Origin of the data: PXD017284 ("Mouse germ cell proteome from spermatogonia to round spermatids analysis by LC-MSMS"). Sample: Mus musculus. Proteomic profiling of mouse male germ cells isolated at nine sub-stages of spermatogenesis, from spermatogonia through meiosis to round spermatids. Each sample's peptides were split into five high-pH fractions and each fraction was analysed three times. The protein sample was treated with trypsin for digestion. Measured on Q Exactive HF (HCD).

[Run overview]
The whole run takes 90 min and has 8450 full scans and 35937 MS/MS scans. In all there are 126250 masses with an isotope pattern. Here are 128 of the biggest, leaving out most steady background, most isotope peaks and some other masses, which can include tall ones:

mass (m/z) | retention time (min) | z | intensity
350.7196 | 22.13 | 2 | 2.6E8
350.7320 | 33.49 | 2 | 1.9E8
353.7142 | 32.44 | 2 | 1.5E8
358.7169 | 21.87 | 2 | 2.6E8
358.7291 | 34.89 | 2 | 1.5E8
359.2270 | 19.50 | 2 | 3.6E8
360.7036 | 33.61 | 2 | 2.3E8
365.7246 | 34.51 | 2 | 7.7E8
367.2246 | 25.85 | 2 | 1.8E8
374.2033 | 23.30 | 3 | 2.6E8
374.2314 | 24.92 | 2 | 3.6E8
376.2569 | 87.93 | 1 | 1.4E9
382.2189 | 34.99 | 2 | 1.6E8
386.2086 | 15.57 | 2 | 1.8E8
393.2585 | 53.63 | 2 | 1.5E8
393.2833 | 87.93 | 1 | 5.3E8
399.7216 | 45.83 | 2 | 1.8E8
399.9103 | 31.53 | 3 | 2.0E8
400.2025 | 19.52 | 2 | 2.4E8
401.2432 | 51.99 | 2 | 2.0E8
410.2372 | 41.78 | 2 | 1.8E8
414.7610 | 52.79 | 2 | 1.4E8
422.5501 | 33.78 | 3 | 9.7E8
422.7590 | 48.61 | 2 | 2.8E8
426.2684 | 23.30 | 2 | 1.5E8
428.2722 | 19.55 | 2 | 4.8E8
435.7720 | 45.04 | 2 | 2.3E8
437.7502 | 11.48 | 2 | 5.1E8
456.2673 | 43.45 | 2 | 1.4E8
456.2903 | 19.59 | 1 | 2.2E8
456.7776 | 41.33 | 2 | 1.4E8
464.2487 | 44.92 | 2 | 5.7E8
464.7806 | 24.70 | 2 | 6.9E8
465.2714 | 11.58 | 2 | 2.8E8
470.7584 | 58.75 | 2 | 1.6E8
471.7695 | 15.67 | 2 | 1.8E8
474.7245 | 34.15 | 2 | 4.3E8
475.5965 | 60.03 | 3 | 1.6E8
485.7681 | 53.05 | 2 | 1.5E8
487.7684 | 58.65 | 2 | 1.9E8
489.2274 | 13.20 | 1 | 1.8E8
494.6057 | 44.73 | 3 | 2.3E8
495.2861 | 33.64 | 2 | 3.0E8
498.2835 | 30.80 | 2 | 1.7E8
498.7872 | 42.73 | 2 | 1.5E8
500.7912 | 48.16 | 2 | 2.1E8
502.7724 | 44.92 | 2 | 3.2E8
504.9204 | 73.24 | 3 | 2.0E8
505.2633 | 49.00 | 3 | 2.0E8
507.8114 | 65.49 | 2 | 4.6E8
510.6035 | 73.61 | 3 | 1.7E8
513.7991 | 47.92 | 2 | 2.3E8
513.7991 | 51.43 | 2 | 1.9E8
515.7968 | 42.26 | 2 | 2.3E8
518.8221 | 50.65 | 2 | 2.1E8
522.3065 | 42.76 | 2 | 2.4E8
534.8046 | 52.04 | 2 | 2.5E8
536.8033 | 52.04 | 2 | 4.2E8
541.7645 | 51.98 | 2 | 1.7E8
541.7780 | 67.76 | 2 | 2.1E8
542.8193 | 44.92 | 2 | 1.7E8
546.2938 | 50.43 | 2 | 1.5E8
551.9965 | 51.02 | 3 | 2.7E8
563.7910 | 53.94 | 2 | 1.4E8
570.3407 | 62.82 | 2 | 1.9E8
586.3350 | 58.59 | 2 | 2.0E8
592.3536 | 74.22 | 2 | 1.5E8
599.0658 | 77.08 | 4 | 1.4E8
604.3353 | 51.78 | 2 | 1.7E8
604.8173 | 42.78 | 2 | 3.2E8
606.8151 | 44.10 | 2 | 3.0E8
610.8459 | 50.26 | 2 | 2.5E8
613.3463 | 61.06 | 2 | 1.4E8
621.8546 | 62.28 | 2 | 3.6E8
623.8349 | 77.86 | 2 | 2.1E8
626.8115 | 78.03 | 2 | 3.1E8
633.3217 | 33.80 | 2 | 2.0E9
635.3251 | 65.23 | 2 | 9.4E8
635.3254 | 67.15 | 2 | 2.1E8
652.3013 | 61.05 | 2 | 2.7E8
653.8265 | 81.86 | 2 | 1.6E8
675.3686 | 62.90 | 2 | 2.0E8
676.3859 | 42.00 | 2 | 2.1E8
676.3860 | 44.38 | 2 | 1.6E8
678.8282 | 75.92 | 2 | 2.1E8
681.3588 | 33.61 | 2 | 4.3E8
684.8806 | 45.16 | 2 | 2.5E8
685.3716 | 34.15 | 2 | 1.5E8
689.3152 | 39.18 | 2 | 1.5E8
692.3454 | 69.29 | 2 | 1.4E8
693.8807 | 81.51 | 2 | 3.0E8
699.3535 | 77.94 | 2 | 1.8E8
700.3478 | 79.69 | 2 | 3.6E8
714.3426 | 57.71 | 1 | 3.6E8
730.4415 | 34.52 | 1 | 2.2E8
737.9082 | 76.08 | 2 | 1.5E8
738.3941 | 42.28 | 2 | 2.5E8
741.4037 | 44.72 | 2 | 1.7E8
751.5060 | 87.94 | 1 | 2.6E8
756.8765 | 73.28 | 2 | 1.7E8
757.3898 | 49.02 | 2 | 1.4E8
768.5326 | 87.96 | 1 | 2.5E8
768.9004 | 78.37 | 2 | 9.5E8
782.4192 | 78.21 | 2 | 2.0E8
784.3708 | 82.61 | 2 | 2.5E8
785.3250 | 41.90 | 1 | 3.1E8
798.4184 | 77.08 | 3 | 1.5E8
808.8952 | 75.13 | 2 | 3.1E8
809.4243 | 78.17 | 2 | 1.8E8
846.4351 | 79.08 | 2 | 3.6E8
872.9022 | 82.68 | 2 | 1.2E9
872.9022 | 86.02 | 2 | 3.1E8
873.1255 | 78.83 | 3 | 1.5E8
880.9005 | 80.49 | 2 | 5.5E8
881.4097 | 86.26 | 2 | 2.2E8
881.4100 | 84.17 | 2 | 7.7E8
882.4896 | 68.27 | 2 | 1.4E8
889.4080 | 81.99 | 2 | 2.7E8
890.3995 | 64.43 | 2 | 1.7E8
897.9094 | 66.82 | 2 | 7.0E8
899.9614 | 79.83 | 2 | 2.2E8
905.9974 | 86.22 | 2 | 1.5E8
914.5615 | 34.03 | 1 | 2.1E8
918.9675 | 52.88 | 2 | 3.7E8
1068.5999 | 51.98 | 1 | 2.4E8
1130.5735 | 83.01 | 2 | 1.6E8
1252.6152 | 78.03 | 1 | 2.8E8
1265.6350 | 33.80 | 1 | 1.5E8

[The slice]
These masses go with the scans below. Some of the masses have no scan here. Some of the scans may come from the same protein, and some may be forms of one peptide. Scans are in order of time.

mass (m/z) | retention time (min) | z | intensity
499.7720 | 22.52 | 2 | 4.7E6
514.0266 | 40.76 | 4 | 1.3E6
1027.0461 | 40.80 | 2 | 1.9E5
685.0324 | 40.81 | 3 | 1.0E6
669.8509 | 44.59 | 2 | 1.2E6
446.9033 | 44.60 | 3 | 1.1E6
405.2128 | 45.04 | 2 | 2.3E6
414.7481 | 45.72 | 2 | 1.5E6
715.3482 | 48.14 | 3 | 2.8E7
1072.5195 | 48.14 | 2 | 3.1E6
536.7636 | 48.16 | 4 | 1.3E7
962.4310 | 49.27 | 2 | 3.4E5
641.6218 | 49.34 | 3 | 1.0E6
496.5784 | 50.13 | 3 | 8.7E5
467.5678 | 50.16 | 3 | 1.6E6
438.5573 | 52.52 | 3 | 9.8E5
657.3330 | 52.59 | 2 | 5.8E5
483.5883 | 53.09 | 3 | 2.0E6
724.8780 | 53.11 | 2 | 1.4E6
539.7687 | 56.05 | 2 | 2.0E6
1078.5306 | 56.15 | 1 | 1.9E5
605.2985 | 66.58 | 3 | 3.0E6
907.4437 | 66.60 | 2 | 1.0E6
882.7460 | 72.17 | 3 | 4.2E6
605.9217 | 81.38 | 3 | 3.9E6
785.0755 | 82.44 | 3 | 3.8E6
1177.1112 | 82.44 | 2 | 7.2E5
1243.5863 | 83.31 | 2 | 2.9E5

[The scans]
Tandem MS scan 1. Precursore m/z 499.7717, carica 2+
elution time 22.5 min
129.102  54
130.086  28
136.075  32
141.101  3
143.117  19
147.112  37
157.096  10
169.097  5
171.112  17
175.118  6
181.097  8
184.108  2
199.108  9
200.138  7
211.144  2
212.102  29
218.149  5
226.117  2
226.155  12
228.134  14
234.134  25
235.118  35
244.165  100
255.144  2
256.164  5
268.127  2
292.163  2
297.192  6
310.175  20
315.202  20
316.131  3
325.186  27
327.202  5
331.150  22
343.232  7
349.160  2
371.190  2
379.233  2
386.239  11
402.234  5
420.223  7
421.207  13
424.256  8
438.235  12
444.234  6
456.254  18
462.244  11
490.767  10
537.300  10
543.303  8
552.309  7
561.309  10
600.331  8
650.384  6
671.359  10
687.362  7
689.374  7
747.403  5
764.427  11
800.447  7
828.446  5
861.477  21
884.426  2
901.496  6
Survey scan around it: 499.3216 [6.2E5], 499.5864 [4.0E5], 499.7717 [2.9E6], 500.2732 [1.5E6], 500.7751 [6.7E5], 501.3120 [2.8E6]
Annotated peaks: 147.112 = y1 +K | 310.175 = y2 +Y | 438.235 = y3 +Q | 537.300 = y4 +V | 650.384 = y5 +I | 764.427 = y6 +N | 861.477 = y7 +P | 235.118 = b2 +HP | 349.160 = b3 +N | 462.244 = b4 +I | 561.309 = b5 +V | 689.374 = b6 +Q | 129.102 = y1-H2O | 130.086 = y1-NH3 | 292.163 = y2-H2O | 420.223 = y3-H2O | 421.207 = y3-NH3 | 747.403 = y6-NH3 | 331.150 = b3-H2O | 444.234 = b4-H2O | 543.303 = b5-H2O | 671.359 = b6-H2O | 490.767 = prec-H2O^2 | 325.186 = internal PNI | 327.202 = internal NIV | 424.256 = internal PNIV | 552.309 = internal PNIVQ | 136.075 = immonium Y
Candidate peptides:
1. HPNIVQYK [near certain, 99%]

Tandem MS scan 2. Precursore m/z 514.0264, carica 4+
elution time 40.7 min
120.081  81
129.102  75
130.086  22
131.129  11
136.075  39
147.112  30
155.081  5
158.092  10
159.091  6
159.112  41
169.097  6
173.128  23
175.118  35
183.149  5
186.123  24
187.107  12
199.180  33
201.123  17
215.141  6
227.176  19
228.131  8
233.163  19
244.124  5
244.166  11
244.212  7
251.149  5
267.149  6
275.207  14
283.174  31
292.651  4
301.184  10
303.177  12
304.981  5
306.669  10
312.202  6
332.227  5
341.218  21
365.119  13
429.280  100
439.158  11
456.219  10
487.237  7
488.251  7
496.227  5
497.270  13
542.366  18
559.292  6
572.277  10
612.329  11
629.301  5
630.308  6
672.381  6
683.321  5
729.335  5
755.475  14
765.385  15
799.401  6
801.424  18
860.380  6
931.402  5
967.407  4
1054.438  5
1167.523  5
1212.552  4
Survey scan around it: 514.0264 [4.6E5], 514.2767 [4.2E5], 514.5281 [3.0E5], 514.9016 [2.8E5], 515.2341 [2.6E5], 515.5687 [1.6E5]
Annotated peaks: 147.112 = y1 +K | 275.207 = y2 +K | 332.227 = y3 +G | 429.280 = y4 +P | 215.141 = y4^2 | 542.366 = y5 +L | 755.475 = y7 +NV | 201.123 = b2 +IS | 129.102 = y1-H2O | 130.086 = y1-NH3 | 497.270 = b5-H2O | 1167.523 = b11-H2O | 173.128 = a2 | 283.174 = internal PGK
Candidate peptides:
1. ISVTNEHSESTLNVLPGKK [very likely, 90%]

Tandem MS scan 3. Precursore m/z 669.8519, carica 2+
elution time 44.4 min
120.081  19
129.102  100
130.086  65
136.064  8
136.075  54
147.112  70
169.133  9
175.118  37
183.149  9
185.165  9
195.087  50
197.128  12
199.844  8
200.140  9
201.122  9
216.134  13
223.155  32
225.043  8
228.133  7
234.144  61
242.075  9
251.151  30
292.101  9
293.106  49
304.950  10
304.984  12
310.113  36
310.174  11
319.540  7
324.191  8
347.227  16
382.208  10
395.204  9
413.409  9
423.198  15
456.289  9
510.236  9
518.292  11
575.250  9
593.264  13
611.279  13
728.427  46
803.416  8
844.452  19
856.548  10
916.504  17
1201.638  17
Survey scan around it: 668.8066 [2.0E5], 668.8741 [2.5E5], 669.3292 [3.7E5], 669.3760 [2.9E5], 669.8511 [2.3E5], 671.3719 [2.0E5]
Annotated peaks: 147.112 = y1 +K | 234.144 = y2 +S | 347.227 = y3 +L | 518.292 = y5 +GN | 728.427 = y7 +PL | 916.504 = y9 +ST | 1201.638 = y12 +GDI | 195.087 = b2 +HG | 310.113 = b3 +D | 423.198 = b4 +I | 611.279 = b6 +ST | 129.102 = y1-H2O | 130.086 = y1-NH3 | 216.134 = y2-H2O | 292.101 = b3-H2O | 593.264 = b6-H2O | 395.204 = a4 | 200.140 = internal NL-CO | 201.122 = internal IS | 228.133 = internal NL | 382.208 = internal PLGN
Candidate peptides:
1. HGDISTPLGNLSK [near certain, 99%]

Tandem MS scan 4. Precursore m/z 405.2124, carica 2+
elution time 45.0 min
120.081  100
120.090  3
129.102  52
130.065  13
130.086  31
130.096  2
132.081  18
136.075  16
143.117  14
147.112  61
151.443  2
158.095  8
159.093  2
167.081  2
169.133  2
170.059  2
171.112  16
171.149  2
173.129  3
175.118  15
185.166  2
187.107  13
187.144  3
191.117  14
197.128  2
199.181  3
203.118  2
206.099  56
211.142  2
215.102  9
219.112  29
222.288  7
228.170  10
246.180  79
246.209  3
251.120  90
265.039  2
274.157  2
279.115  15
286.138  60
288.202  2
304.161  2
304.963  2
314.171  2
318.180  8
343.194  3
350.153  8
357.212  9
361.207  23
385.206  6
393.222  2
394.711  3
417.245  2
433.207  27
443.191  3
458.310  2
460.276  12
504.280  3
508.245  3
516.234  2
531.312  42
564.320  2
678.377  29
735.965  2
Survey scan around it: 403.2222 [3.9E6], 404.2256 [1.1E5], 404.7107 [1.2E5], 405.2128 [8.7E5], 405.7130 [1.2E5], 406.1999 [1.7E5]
Annotated peaks: 147.112 = y1 +K | 246.180 = y2 +V | 361.207 = y3 +D | 460.276 = y4 +V | 531.312 = y5 +A | 678.377 = y6 +F | 279.115 = b2 +MF | 350.153 = b3 +A | 129.102 = y1-H2O | 130.086 = y1-NH3 | 228.170 = y2-H2O | 343.194 = y3-H2O | 251.120 = a2 | 143.117 = internal AV-CO | 171.112 = internal AV | 187.107 = internal VD-CO | 191.117 = internal FA-CO | 215.102 = internal VD | 219.112 = internal FA | 286.138 = internal AVD | 314.171 = internal VDV | 318.180 = internal FAV | 385.206 = internal AVDV | 433.207 = internal FAVD | 120.081 = immonium F
Candidate peptides:
1. MFAVDVK [near certain, 99%]

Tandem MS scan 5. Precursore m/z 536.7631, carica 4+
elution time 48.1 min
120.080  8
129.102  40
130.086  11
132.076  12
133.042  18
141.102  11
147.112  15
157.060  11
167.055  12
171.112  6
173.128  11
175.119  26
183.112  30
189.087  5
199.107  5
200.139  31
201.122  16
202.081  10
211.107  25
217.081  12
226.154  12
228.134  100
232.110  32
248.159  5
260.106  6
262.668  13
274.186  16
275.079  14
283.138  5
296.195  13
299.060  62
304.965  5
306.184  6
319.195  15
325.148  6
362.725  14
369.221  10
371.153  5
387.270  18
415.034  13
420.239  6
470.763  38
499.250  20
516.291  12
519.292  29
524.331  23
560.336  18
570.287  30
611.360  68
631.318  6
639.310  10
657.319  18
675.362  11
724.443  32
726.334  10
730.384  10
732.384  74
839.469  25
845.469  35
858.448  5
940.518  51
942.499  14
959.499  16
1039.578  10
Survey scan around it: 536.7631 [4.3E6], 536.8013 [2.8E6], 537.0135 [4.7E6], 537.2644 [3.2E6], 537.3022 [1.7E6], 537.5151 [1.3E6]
Annotated peaks: 175.119 = y1 +R | 274.186 = y2 +V | 387.270 = y3 +L | 524.331 = y4 +H | 262.668 = y4^2 | 611.360 = y5 +S | 306.184 = y5^2 | 724.443 = y6 +I | 362.725 = y6^2 | 839.469 = y7 +D | 420.239 = y7^2 | 940.518 = y8 +T | 470.763 = y8^2 | 1039.578 = y9 +V | 226.154 = b2 +KP | 499.250 = b5 +TDG | 570.287 = b6 +A | 657.319 = b7 +S | 639.310 = b7-H2O | 726.334 = b8-H2O | 371.153 = internal PTDG | 133.042 = immonium C(cam)
Candidate peptides:
1. KPTDGASSSNC(cam)VTDISHLVR [near certain, 99%]

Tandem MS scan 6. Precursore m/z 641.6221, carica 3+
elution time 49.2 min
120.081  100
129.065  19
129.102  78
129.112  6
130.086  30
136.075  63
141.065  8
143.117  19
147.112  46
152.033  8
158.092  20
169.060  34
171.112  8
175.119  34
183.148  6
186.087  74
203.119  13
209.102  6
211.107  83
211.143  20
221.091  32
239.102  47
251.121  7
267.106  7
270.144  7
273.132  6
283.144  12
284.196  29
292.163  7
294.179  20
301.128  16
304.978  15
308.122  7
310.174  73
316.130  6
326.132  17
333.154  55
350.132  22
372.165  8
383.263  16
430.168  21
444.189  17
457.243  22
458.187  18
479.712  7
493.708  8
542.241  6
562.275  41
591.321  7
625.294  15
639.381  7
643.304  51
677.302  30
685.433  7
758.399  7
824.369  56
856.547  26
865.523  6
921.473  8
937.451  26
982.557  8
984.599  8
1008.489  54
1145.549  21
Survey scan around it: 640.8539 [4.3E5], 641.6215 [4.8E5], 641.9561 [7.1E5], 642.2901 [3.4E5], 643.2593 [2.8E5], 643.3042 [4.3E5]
Annotated peaks: 175.119 = y1 +R | 562.275 = y4 +QMQ | 677.302 = y5 +D | 824.369 = y6 +F | 937.451 = y7 +I | 1008.489 = y8 +A | 1145.549 = y9 +H | 186.087 = b2 +GQ | 458.187 = b7^2 | 493.708 = b8^2 +A | 169.060 = b2-NH3 | 158.092 = a2 | 372.165 = internal YHA | 430.168 = internal YEH | 120.081 = immonium F | 129.112 = immonium R | 136.075 = immonium Y
Candidate peptides:
1. GQYEHYHAIFDQMQR [near certain, 99%]

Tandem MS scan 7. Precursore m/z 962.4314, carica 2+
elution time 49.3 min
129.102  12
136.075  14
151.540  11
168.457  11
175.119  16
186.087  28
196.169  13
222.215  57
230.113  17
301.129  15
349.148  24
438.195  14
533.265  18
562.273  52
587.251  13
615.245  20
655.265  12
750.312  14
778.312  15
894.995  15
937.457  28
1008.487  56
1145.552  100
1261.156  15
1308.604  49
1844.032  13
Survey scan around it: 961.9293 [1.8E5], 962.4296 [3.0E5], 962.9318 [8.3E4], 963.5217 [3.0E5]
Annotated peaks: 175.119 = y1 +R | 562.273 = y4 +QMQ | 937.457 = y7 +IFD | 1008.487 = y8 +A | 1145.552 = y9 +H | 1308.604 = y10 +Y | 186.087 = b2 +GQ | 349.148 = b3 +Y | 615.245 = b5 +EH | 778.312 = b6 +Y | 587.251 = a5 | 750.312 = a6 | 301.129 = internal HY | 136.075 = immonium Y
Candidate peptides:
1. GQYEHYHAIFDQMQR selected as M+1 [near certain, 99%]

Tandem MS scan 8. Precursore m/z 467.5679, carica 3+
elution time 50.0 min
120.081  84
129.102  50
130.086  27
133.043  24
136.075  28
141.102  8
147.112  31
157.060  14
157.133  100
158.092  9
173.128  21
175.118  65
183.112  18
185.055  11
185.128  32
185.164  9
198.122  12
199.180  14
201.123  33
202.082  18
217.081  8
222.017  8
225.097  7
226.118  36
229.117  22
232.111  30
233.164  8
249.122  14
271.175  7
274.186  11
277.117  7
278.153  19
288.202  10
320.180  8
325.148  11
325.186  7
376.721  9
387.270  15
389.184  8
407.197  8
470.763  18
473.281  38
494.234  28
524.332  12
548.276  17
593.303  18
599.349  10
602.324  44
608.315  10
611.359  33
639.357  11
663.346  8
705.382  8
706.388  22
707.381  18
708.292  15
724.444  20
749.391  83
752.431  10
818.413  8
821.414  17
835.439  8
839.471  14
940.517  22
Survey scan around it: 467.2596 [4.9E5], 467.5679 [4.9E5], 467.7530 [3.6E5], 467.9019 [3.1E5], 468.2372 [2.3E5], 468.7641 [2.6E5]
Compared with scan 5, this peptide measures about 743.34 Da lighter. Shared peaks include scan 5's y2, y3, y4, y5, y6, y7, y8 and y8^2.
Annotated peaks: 175.118 = y1 +R | 274.186 = y2 +V | 387.270 = y3 +L | 524.332 = y4 +H | 611.359 = y5 +S | 724.444 = y6 +I | 839.471 = y7 +D | 940.517 = y8 +T | 470.763 = y8^2 | 202.082 = b2 +SN | 158.092 = y1-NH3 | 185.055 = b2-NH3 | 133.043 = immonium C(cam)
Candidate peptides:
1. SNC(cam)VTDISHLVR [near certain, 99%]

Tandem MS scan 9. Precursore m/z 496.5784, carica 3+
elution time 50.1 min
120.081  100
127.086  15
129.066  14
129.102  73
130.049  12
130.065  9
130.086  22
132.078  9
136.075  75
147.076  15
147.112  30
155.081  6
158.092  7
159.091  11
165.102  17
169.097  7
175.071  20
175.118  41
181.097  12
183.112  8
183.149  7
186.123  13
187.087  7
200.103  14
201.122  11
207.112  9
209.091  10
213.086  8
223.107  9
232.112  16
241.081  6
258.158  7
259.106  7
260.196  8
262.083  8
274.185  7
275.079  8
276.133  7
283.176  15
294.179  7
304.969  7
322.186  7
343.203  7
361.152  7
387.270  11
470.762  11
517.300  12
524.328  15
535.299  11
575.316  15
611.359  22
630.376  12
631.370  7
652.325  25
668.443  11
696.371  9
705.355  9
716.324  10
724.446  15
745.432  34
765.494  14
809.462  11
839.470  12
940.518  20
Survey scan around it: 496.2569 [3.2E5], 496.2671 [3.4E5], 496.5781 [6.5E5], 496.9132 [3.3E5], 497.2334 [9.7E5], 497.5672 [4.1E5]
Compared with scan 8, this peptide measures about 87.03 Da heavier. The two peak together, so the shorter may have broken off the longer in the ion source. Shared peaks include that scan's y2, y3, y4, y5, y6, y7, y8 and y8^2.
Annotated peaks: 175.118 = y1 +R | 274.185 = y2 +V | 387.270 = y3 +L | 524.328 = y4 +H | 611.359 = y5 +S | 724.446 = y6 +I | 839.470 = y7 +D | 940.518 = y8 +T | 470.762 = y8^2 | 175.071 = b2 +SS | 158.092 = y1-NH3 | 147.076 = a2
Candidate peptides:
1. SSNC(cam)VTDISHLVR [near certain, 99%]

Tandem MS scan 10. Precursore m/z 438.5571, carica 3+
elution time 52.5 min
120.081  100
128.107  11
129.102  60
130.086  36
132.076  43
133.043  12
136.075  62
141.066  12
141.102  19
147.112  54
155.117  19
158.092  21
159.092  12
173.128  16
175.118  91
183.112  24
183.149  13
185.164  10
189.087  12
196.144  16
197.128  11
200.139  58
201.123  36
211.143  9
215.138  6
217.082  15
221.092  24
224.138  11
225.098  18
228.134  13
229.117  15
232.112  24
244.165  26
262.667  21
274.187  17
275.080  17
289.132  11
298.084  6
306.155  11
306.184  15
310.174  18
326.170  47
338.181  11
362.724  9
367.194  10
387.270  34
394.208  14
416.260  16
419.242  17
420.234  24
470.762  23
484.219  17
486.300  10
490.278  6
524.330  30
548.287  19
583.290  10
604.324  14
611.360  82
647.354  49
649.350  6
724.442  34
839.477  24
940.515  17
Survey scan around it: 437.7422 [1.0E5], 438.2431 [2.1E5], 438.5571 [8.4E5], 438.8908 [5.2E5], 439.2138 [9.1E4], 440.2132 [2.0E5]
Relative to scan 8, the neutral mass is about 87.03 Da lighter. Recurring here: that scan's y2, y3, y4, y5, y6, y7, y8 and y8^2.
Annotated peaks: 175.118 = y1 +R | 274.187 = y2 +V | 387.270 = y3 +L | 524.330 = y4 +H | 262.667 = y4^2 | 611.360 = y5 +S | 306.184 = y5^2 | 724.442 = y6 +I | 362.724 = y6^2 | 839.477 = y7 +D | 420.234 = y7^2 | 940.515 = y8 +T | 470.762 = y8^2 | 275.080 = b2 +NC(cam) | 158.092 = y1-NH3 | 338.181 = internal ISH | 133.043 = immonium C(cam)
Candidate peptides:
1. NC(cam)VTDISHLVR [near certain, 99%]

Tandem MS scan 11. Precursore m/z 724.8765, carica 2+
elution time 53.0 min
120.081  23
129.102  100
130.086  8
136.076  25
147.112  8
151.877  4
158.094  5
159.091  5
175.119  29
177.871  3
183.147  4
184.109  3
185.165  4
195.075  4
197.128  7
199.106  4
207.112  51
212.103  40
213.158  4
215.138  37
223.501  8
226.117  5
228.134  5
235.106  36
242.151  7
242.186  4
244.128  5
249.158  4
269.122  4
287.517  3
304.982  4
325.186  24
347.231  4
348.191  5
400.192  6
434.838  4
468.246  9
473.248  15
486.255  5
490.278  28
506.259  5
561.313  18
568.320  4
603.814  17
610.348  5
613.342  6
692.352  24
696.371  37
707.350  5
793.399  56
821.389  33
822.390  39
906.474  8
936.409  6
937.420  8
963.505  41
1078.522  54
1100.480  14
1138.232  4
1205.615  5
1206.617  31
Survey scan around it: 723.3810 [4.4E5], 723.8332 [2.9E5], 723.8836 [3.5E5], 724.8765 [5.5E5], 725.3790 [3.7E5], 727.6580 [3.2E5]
Annotated peaks: 175.119 = y1 +R | 490.278 = y4 +PAF | 561.313 = y5 +A | 692.352 = y6 +M | 793.399 = y7 +T | 906.474 = y8 +I | 963.505 = y9 +G | 1078.522 = y10 +D | 1206.617 = y11 +K | 603.814 = y11^2 | 486.255 = b4 | 158.094 = y1-NH3 | 473.248 = y4-NH3 | 468.246 = b4-H2O | 215.138 = a2 | 242.186 = internal IK | 244.128 = internal KD | 120.081 = immonium F
Candidate peptides:
1. EIKDGITMAPAFR [near certain, 99%]

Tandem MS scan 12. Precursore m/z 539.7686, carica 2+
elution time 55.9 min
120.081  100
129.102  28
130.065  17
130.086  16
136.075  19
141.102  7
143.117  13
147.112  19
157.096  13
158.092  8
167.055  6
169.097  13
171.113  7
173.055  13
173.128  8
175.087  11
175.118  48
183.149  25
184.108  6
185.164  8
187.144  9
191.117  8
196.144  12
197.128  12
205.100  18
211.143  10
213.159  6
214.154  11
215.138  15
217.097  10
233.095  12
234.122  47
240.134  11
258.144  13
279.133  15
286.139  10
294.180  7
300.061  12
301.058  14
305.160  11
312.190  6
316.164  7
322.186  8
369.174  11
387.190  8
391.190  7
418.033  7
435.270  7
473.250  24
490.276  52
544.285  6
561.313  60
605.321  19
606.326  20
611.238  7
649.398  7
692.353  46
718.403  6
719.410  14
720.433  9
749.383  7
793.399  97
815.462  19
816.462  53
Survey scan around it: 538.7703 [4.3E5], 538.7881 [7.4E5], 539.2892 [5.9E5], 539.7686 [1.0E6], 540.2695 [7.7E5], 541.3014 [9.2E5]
Relative to scan 11, this peptide measures about 370.22 Da lighter. The peaks in common include scan 11's y1, y4, y5, y6 and y7.
Annotated peaks: 175.118 = y1 +R | 322.186 = y2 +F | 490.276 = y4 +PA | 561.313 = y5 +A | 692.353 = y6 +M | 793.399 = y7 +T | 173.055 = b2 +DG | 286.139 = b3 +I | 387.190 = b4 +T | 158.092 = y1-NH3 | 305.160 = y2-NH3 | 473.250 = y4-NH3 | 544.285 = y5-NH3 | 369.174 = b4-H2O | 258.144 = a3 | 141.102 = internal AP-CO | 143.117 = internal GI-CO | 169.097 = internal AP | 171.113 = internal GI | 187.144 = internal IT-CO | 197.128 = internal IT-H2O | 205.100 = internal TM-CO | 215.138 = internal IT | 233.095 = internal TM | 240.134 = internal APA | 316.164 = internal PAF | 120.081 = immonium F
Candidate peptides:
1. DGITMAPAFR [near certain, 99%]

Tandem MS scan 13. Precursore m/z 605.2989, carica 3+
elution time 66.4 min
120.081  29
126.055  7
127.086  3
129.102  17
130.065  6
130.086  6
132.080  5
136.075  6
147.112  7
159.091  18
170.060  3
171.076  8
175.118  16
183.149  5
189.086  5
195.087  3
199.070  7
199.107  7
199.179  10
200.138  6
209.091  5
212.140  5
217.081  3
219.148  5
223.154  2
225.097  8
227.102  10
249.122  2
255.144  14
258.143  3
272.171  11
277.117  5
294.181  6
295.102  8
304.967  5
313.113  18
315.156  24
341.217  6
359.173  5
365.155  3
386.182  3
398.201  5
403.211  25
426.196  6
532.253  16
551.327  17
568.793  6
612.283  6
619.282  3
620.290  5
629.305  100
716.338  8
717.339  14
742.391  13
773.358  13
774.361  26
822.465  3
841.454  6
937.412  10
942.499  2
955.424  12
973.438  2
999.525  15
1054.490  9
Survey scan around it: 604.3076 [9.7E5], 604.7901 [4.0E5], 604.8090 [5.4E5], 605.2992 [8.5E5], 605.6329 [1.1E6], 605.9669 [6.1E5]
Annotated peaks: 175.118 = y1 +R | 272.171 = y2 +P | 403.211 = y3 +M | 532.253 = y4 +E | 629.305 = y5 +P | 315.156 = y5^2 | 742.391 = y6 +L | 841.454 = y7 +V | 942.499 = y8 +T | 999.525 = y9 +G | 568.793 = y10^2 +H | 217.081 = b2 +ES | 973.438 = b9 | 255.144 = y2-NH3 | 386.182 = y3-NH3 | 612.283 = y5-NH3 | 199.070 = b2-H2O | 313.113 = b3-H2O | 426.196 = b4-H2O | 955.424 = b9-H2O | 1054.490 = b10-H2O | 189.086 = a2 | 195.087 = internal HG | 199.107 = internal PE-CO | 209.091 = internal PE-H2O | 225.097 = internal SH | 227.102 = internal PE | 258.143 = internal GTV | 120.081 = immonium F
Candidate peptides:
1. ESNLFSHGTVLPEMPR [near certain, 99%]

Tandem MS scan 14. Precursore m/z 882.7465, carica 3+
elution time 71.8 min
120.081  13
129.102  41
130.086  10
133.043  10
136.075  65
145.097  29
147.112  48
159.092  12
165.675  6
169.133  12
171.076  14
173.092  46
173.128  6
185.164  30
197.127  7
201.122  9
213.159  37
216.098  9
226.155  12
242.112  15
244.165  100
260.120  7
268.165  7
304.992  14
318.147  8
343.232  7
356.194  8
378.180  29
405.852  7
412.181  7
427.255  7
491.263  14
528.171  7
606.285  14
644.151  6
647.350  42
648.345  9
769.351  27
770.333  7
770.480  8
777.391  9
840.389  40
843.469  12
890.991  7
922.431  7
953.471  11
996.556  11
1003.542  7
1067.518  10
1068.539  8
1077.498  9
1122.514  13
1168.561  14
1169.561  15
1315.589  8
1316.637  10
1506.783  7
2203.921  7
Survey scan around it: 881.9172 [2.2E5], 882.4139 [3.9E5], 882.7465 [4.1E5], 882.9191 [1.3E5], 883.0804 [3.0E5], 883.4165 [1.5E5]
Annotated peaks: -
Candidate peptides: none found
Several fragments fit a peptide of similar m/z: TASTSFTNIAYDLC(cam)AK [z=2] - 147.112 = y1 | 173.092 = b2 | 378.180 = y3 | 491.263 = y4 | 769.351 = y6 | 840.389 = y7 | 953.471 = y8 | 1067.518 = y9 | 1168.561 = y10

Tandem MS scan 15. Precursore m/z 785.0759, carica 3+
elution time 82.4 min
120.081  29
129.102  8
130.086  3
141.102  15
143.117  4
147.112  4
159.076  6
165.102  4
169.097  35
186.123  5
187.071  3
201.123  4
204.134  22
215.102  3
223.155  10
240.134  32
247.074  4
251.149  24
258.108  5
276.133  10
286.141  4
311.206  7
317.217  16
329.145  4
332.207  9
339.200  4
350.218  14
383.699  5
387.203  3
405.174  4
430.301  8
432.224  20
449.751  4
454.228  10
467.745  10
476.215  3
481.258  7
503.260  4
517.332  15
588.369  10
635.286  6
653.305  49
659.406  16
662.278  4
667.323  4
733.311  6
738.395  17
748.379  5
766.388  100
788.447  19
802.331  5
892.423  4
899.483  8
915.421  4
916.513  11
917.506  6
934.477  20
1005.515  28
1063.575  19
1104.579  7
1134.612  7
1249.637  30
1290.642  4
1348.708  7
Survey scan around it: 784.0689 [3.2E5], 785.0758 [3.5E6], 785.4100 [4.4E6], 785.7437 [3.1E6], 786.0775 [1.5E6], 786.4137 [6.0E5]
Annotated peaks: 147.112 = y1 +K | 204.134 = y2 +G | 317.217 = y3 +L | 430.301 = y4 +L | 517.332 = y5 +S | 588.369 = y6 +A | 659.406 = y7 +A | 788.447 = y8 +E | 916.513 = y9 +Q | 1063.575 = y10 +F | 1134.612 = y11 +A | 1249.637 = y12 +N(deam) | 1348.708 = y13 +V | 251.149 = b2 +HL | 350.218 = b3 +V | 481.258 = b4 +M | 653.305 = b6 +GD | 766.388 = b7 +I | 383.699 = b7^2 | 432.224 = b8^2 +P | 934.477 = b9 +A | 467.745 = b9^2 | 1005.515 = b10 +A | 503.260 = b10^2 | 1104.579 = b11 +V | 1290.642 = b13 +N(deam)A | 129.102 = y1-H2O | 130.086 = y1-NH3 | 186.123 = y2-H2O | 899.483 = y9-NH3 | 449.751 = y9-H2O^2 | 332.207 = b3-H2O | 748.379 = b7-H2O | 223.155 = a2 | 738.395 = a7 | 141.102 = internal PA-CO | 159.076 = internal AS | 169.097 = internal PA | 187.071 = internal N(deam)A | 201.123 = internal SL | 215.102 = internal VN(deam) | 240.134 = internal PAA | 258.108 = internal QE | 276.133 = internal FQ | 286.141 = internal GDI | 329.145 = internal QEA | 339.200 = internal PAAV | 405.174 = internal FQE | 454.228 = internal PAAVN(deam) | 476.215 = internal AFQE | 120.081 = immonium F
Candidate peptides:
1. HLVMGDIPAAVN(deam)AFQEAASLLGK [near certain, 99%]

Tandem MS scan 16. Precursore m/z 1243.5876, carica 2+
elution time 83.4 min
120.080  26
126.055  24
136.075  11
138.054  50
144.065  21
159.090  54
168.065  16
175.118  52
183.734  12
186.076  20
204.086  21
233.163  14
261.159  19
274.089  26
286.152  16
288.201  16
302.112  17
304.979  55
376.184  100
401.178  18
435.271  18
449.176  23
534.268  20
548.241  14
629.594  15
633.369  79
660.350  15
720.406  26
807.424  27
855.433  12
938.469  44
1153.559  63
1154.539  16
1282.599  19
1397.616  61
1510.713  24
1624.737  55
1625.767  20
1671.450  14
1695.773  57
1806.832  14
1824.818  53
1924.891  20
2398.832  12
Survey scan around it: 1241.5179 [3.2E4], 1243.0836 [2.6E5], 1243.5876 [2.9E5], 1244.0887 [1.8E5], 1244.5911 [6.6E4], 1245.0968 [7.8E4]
Annotated peaks: 175.118 = y1 +R | 288.201 = y2 +L | 435.271 = y3 +F | 633.369 = y5 +PT | 720.406 = y6 +S | 807.424 = y7 +S | 938.469 = y8 +M | 1153.559 = y10 +SQ | 1282.599 = y11 +E | 1397.616 = y12 +D | 1510.713 = y13 +L | 1624.737 = y14 +N | 1695.773 = y15 +A | 1824.818 = y16 +E | 261.159 = b2 +IF | 376.184 = b3 +D | 1806.832 = y16-H2O | 233.163 = a2 | 286.152 = internal WV | 302.112 = internal DW | 401.178 = internal DWV | 449.176 = internal FDW | 120.080 = immonium F | 159.090 = immonium W
Candidate peptides:
1. IFDWVEANLDESQMSSPTFLR selected as M+1 [near certain, 99%]

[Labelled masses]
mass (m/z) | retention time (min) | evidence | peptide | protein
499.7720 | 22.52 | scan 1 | HPNIVQYK | Nek1
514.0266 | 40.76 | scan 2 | ISVTNEHSESTLNVLPGKK | Pi4ka
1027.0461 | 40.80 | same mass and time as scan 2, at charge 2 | ISVTNEHSESTLNVLPGKK | Pi4ka
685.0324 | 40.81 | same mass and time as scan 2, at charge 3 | ISVTNEHSESTLNVLPGKK | Pi4ka
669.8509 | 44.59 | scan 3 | HGDISTPLGNLSK | Dna2
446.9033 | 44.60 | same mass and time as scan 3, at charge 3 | HGDISTPLGNLSK | Dna2
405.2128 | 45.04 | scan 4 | MFAVDVK | Efl1
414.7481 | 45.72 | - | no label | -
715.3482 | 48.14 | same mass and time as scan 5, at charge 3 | KPTDGASSSNC(cam)VTDISHLVR | Nasp
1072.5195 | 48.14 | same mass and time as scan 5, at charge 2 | KPTDGASSSNC(cam)VTDISHLVR | Nasp
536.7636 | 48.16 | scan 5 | KPTDGASSSNC(cam)VTDISHLVR | Nasp
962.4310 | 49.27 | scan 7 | GQYEHYHAIFDQMQR selected as M+1 | Nek1
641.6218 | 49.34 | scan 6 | GQYEHYHAIFDQMQR | Nek1
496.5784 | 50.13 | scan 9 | SSNC(cam)VTDISHLVR | Nasp
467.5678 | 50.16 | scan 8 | SNC(cam)VTDISHLVR | Nasp
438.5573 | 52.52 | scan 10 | NC(cam)VTDISHLVR | Nasp
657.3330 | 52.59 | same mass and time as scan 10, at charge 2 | NC(cam)VTDISHLVR | Nasp
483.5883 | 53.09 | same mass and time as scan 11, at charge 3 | EIKDGITMAPAFR | Fsd1
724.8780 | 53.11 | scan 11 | EIKDGITMAPAFR | Fsd1
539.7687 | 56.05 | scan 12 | DGITMAPAFR | Fsd1
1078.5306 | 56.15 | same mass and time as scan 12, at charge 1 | DGITMAPAFR | Fsd1
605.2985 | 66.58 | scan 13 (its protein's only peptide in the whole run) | ESNLFSHGTVLPEMPR | Rel (rests on one peptide)
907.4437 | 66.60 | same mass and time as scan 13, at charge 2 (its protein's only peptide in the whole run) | ESNLFSHGTVLPEMPR | Rel (rests on one peptide)
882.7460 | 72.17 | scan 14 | no label | -
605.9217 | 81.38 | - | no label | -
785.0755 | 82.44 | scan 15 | HLVMGDIPAAVN(deam)AFQEAASLLGK | Nasp
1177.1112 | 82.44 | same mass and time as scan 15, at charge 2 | HLVMGDIPAAVN(deam)AFQEAASLLGK | Nasp
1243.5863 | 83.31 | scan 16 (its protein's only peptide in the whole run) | IFDWVEANLDESQMSSPTFLR selected as M+1 | Eif4g3 (rests on one peptide)

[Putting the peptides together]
- Scans 1, 6 and 7: 2 peptides of Serine/threonine-protein kinase Nek1 (Nek1, P51954). These scans cover residues 60-67 and 440-454 of its 1203 residues.
- Scans 5, 8, 9, 10 and 15: 5 peptides of Nuclear autoantigenic sperm protein (Nasp, Q99MD9). These scans cover residues 53-75 and 684-703 of its 773 residues.
- Scans 11 and 12: 2 peptides of Fibronectin type III and SPRY domain-containing protein 1 (Fsd1, Q7TPM6). These scans cover residues 119-131 of its 496 residues.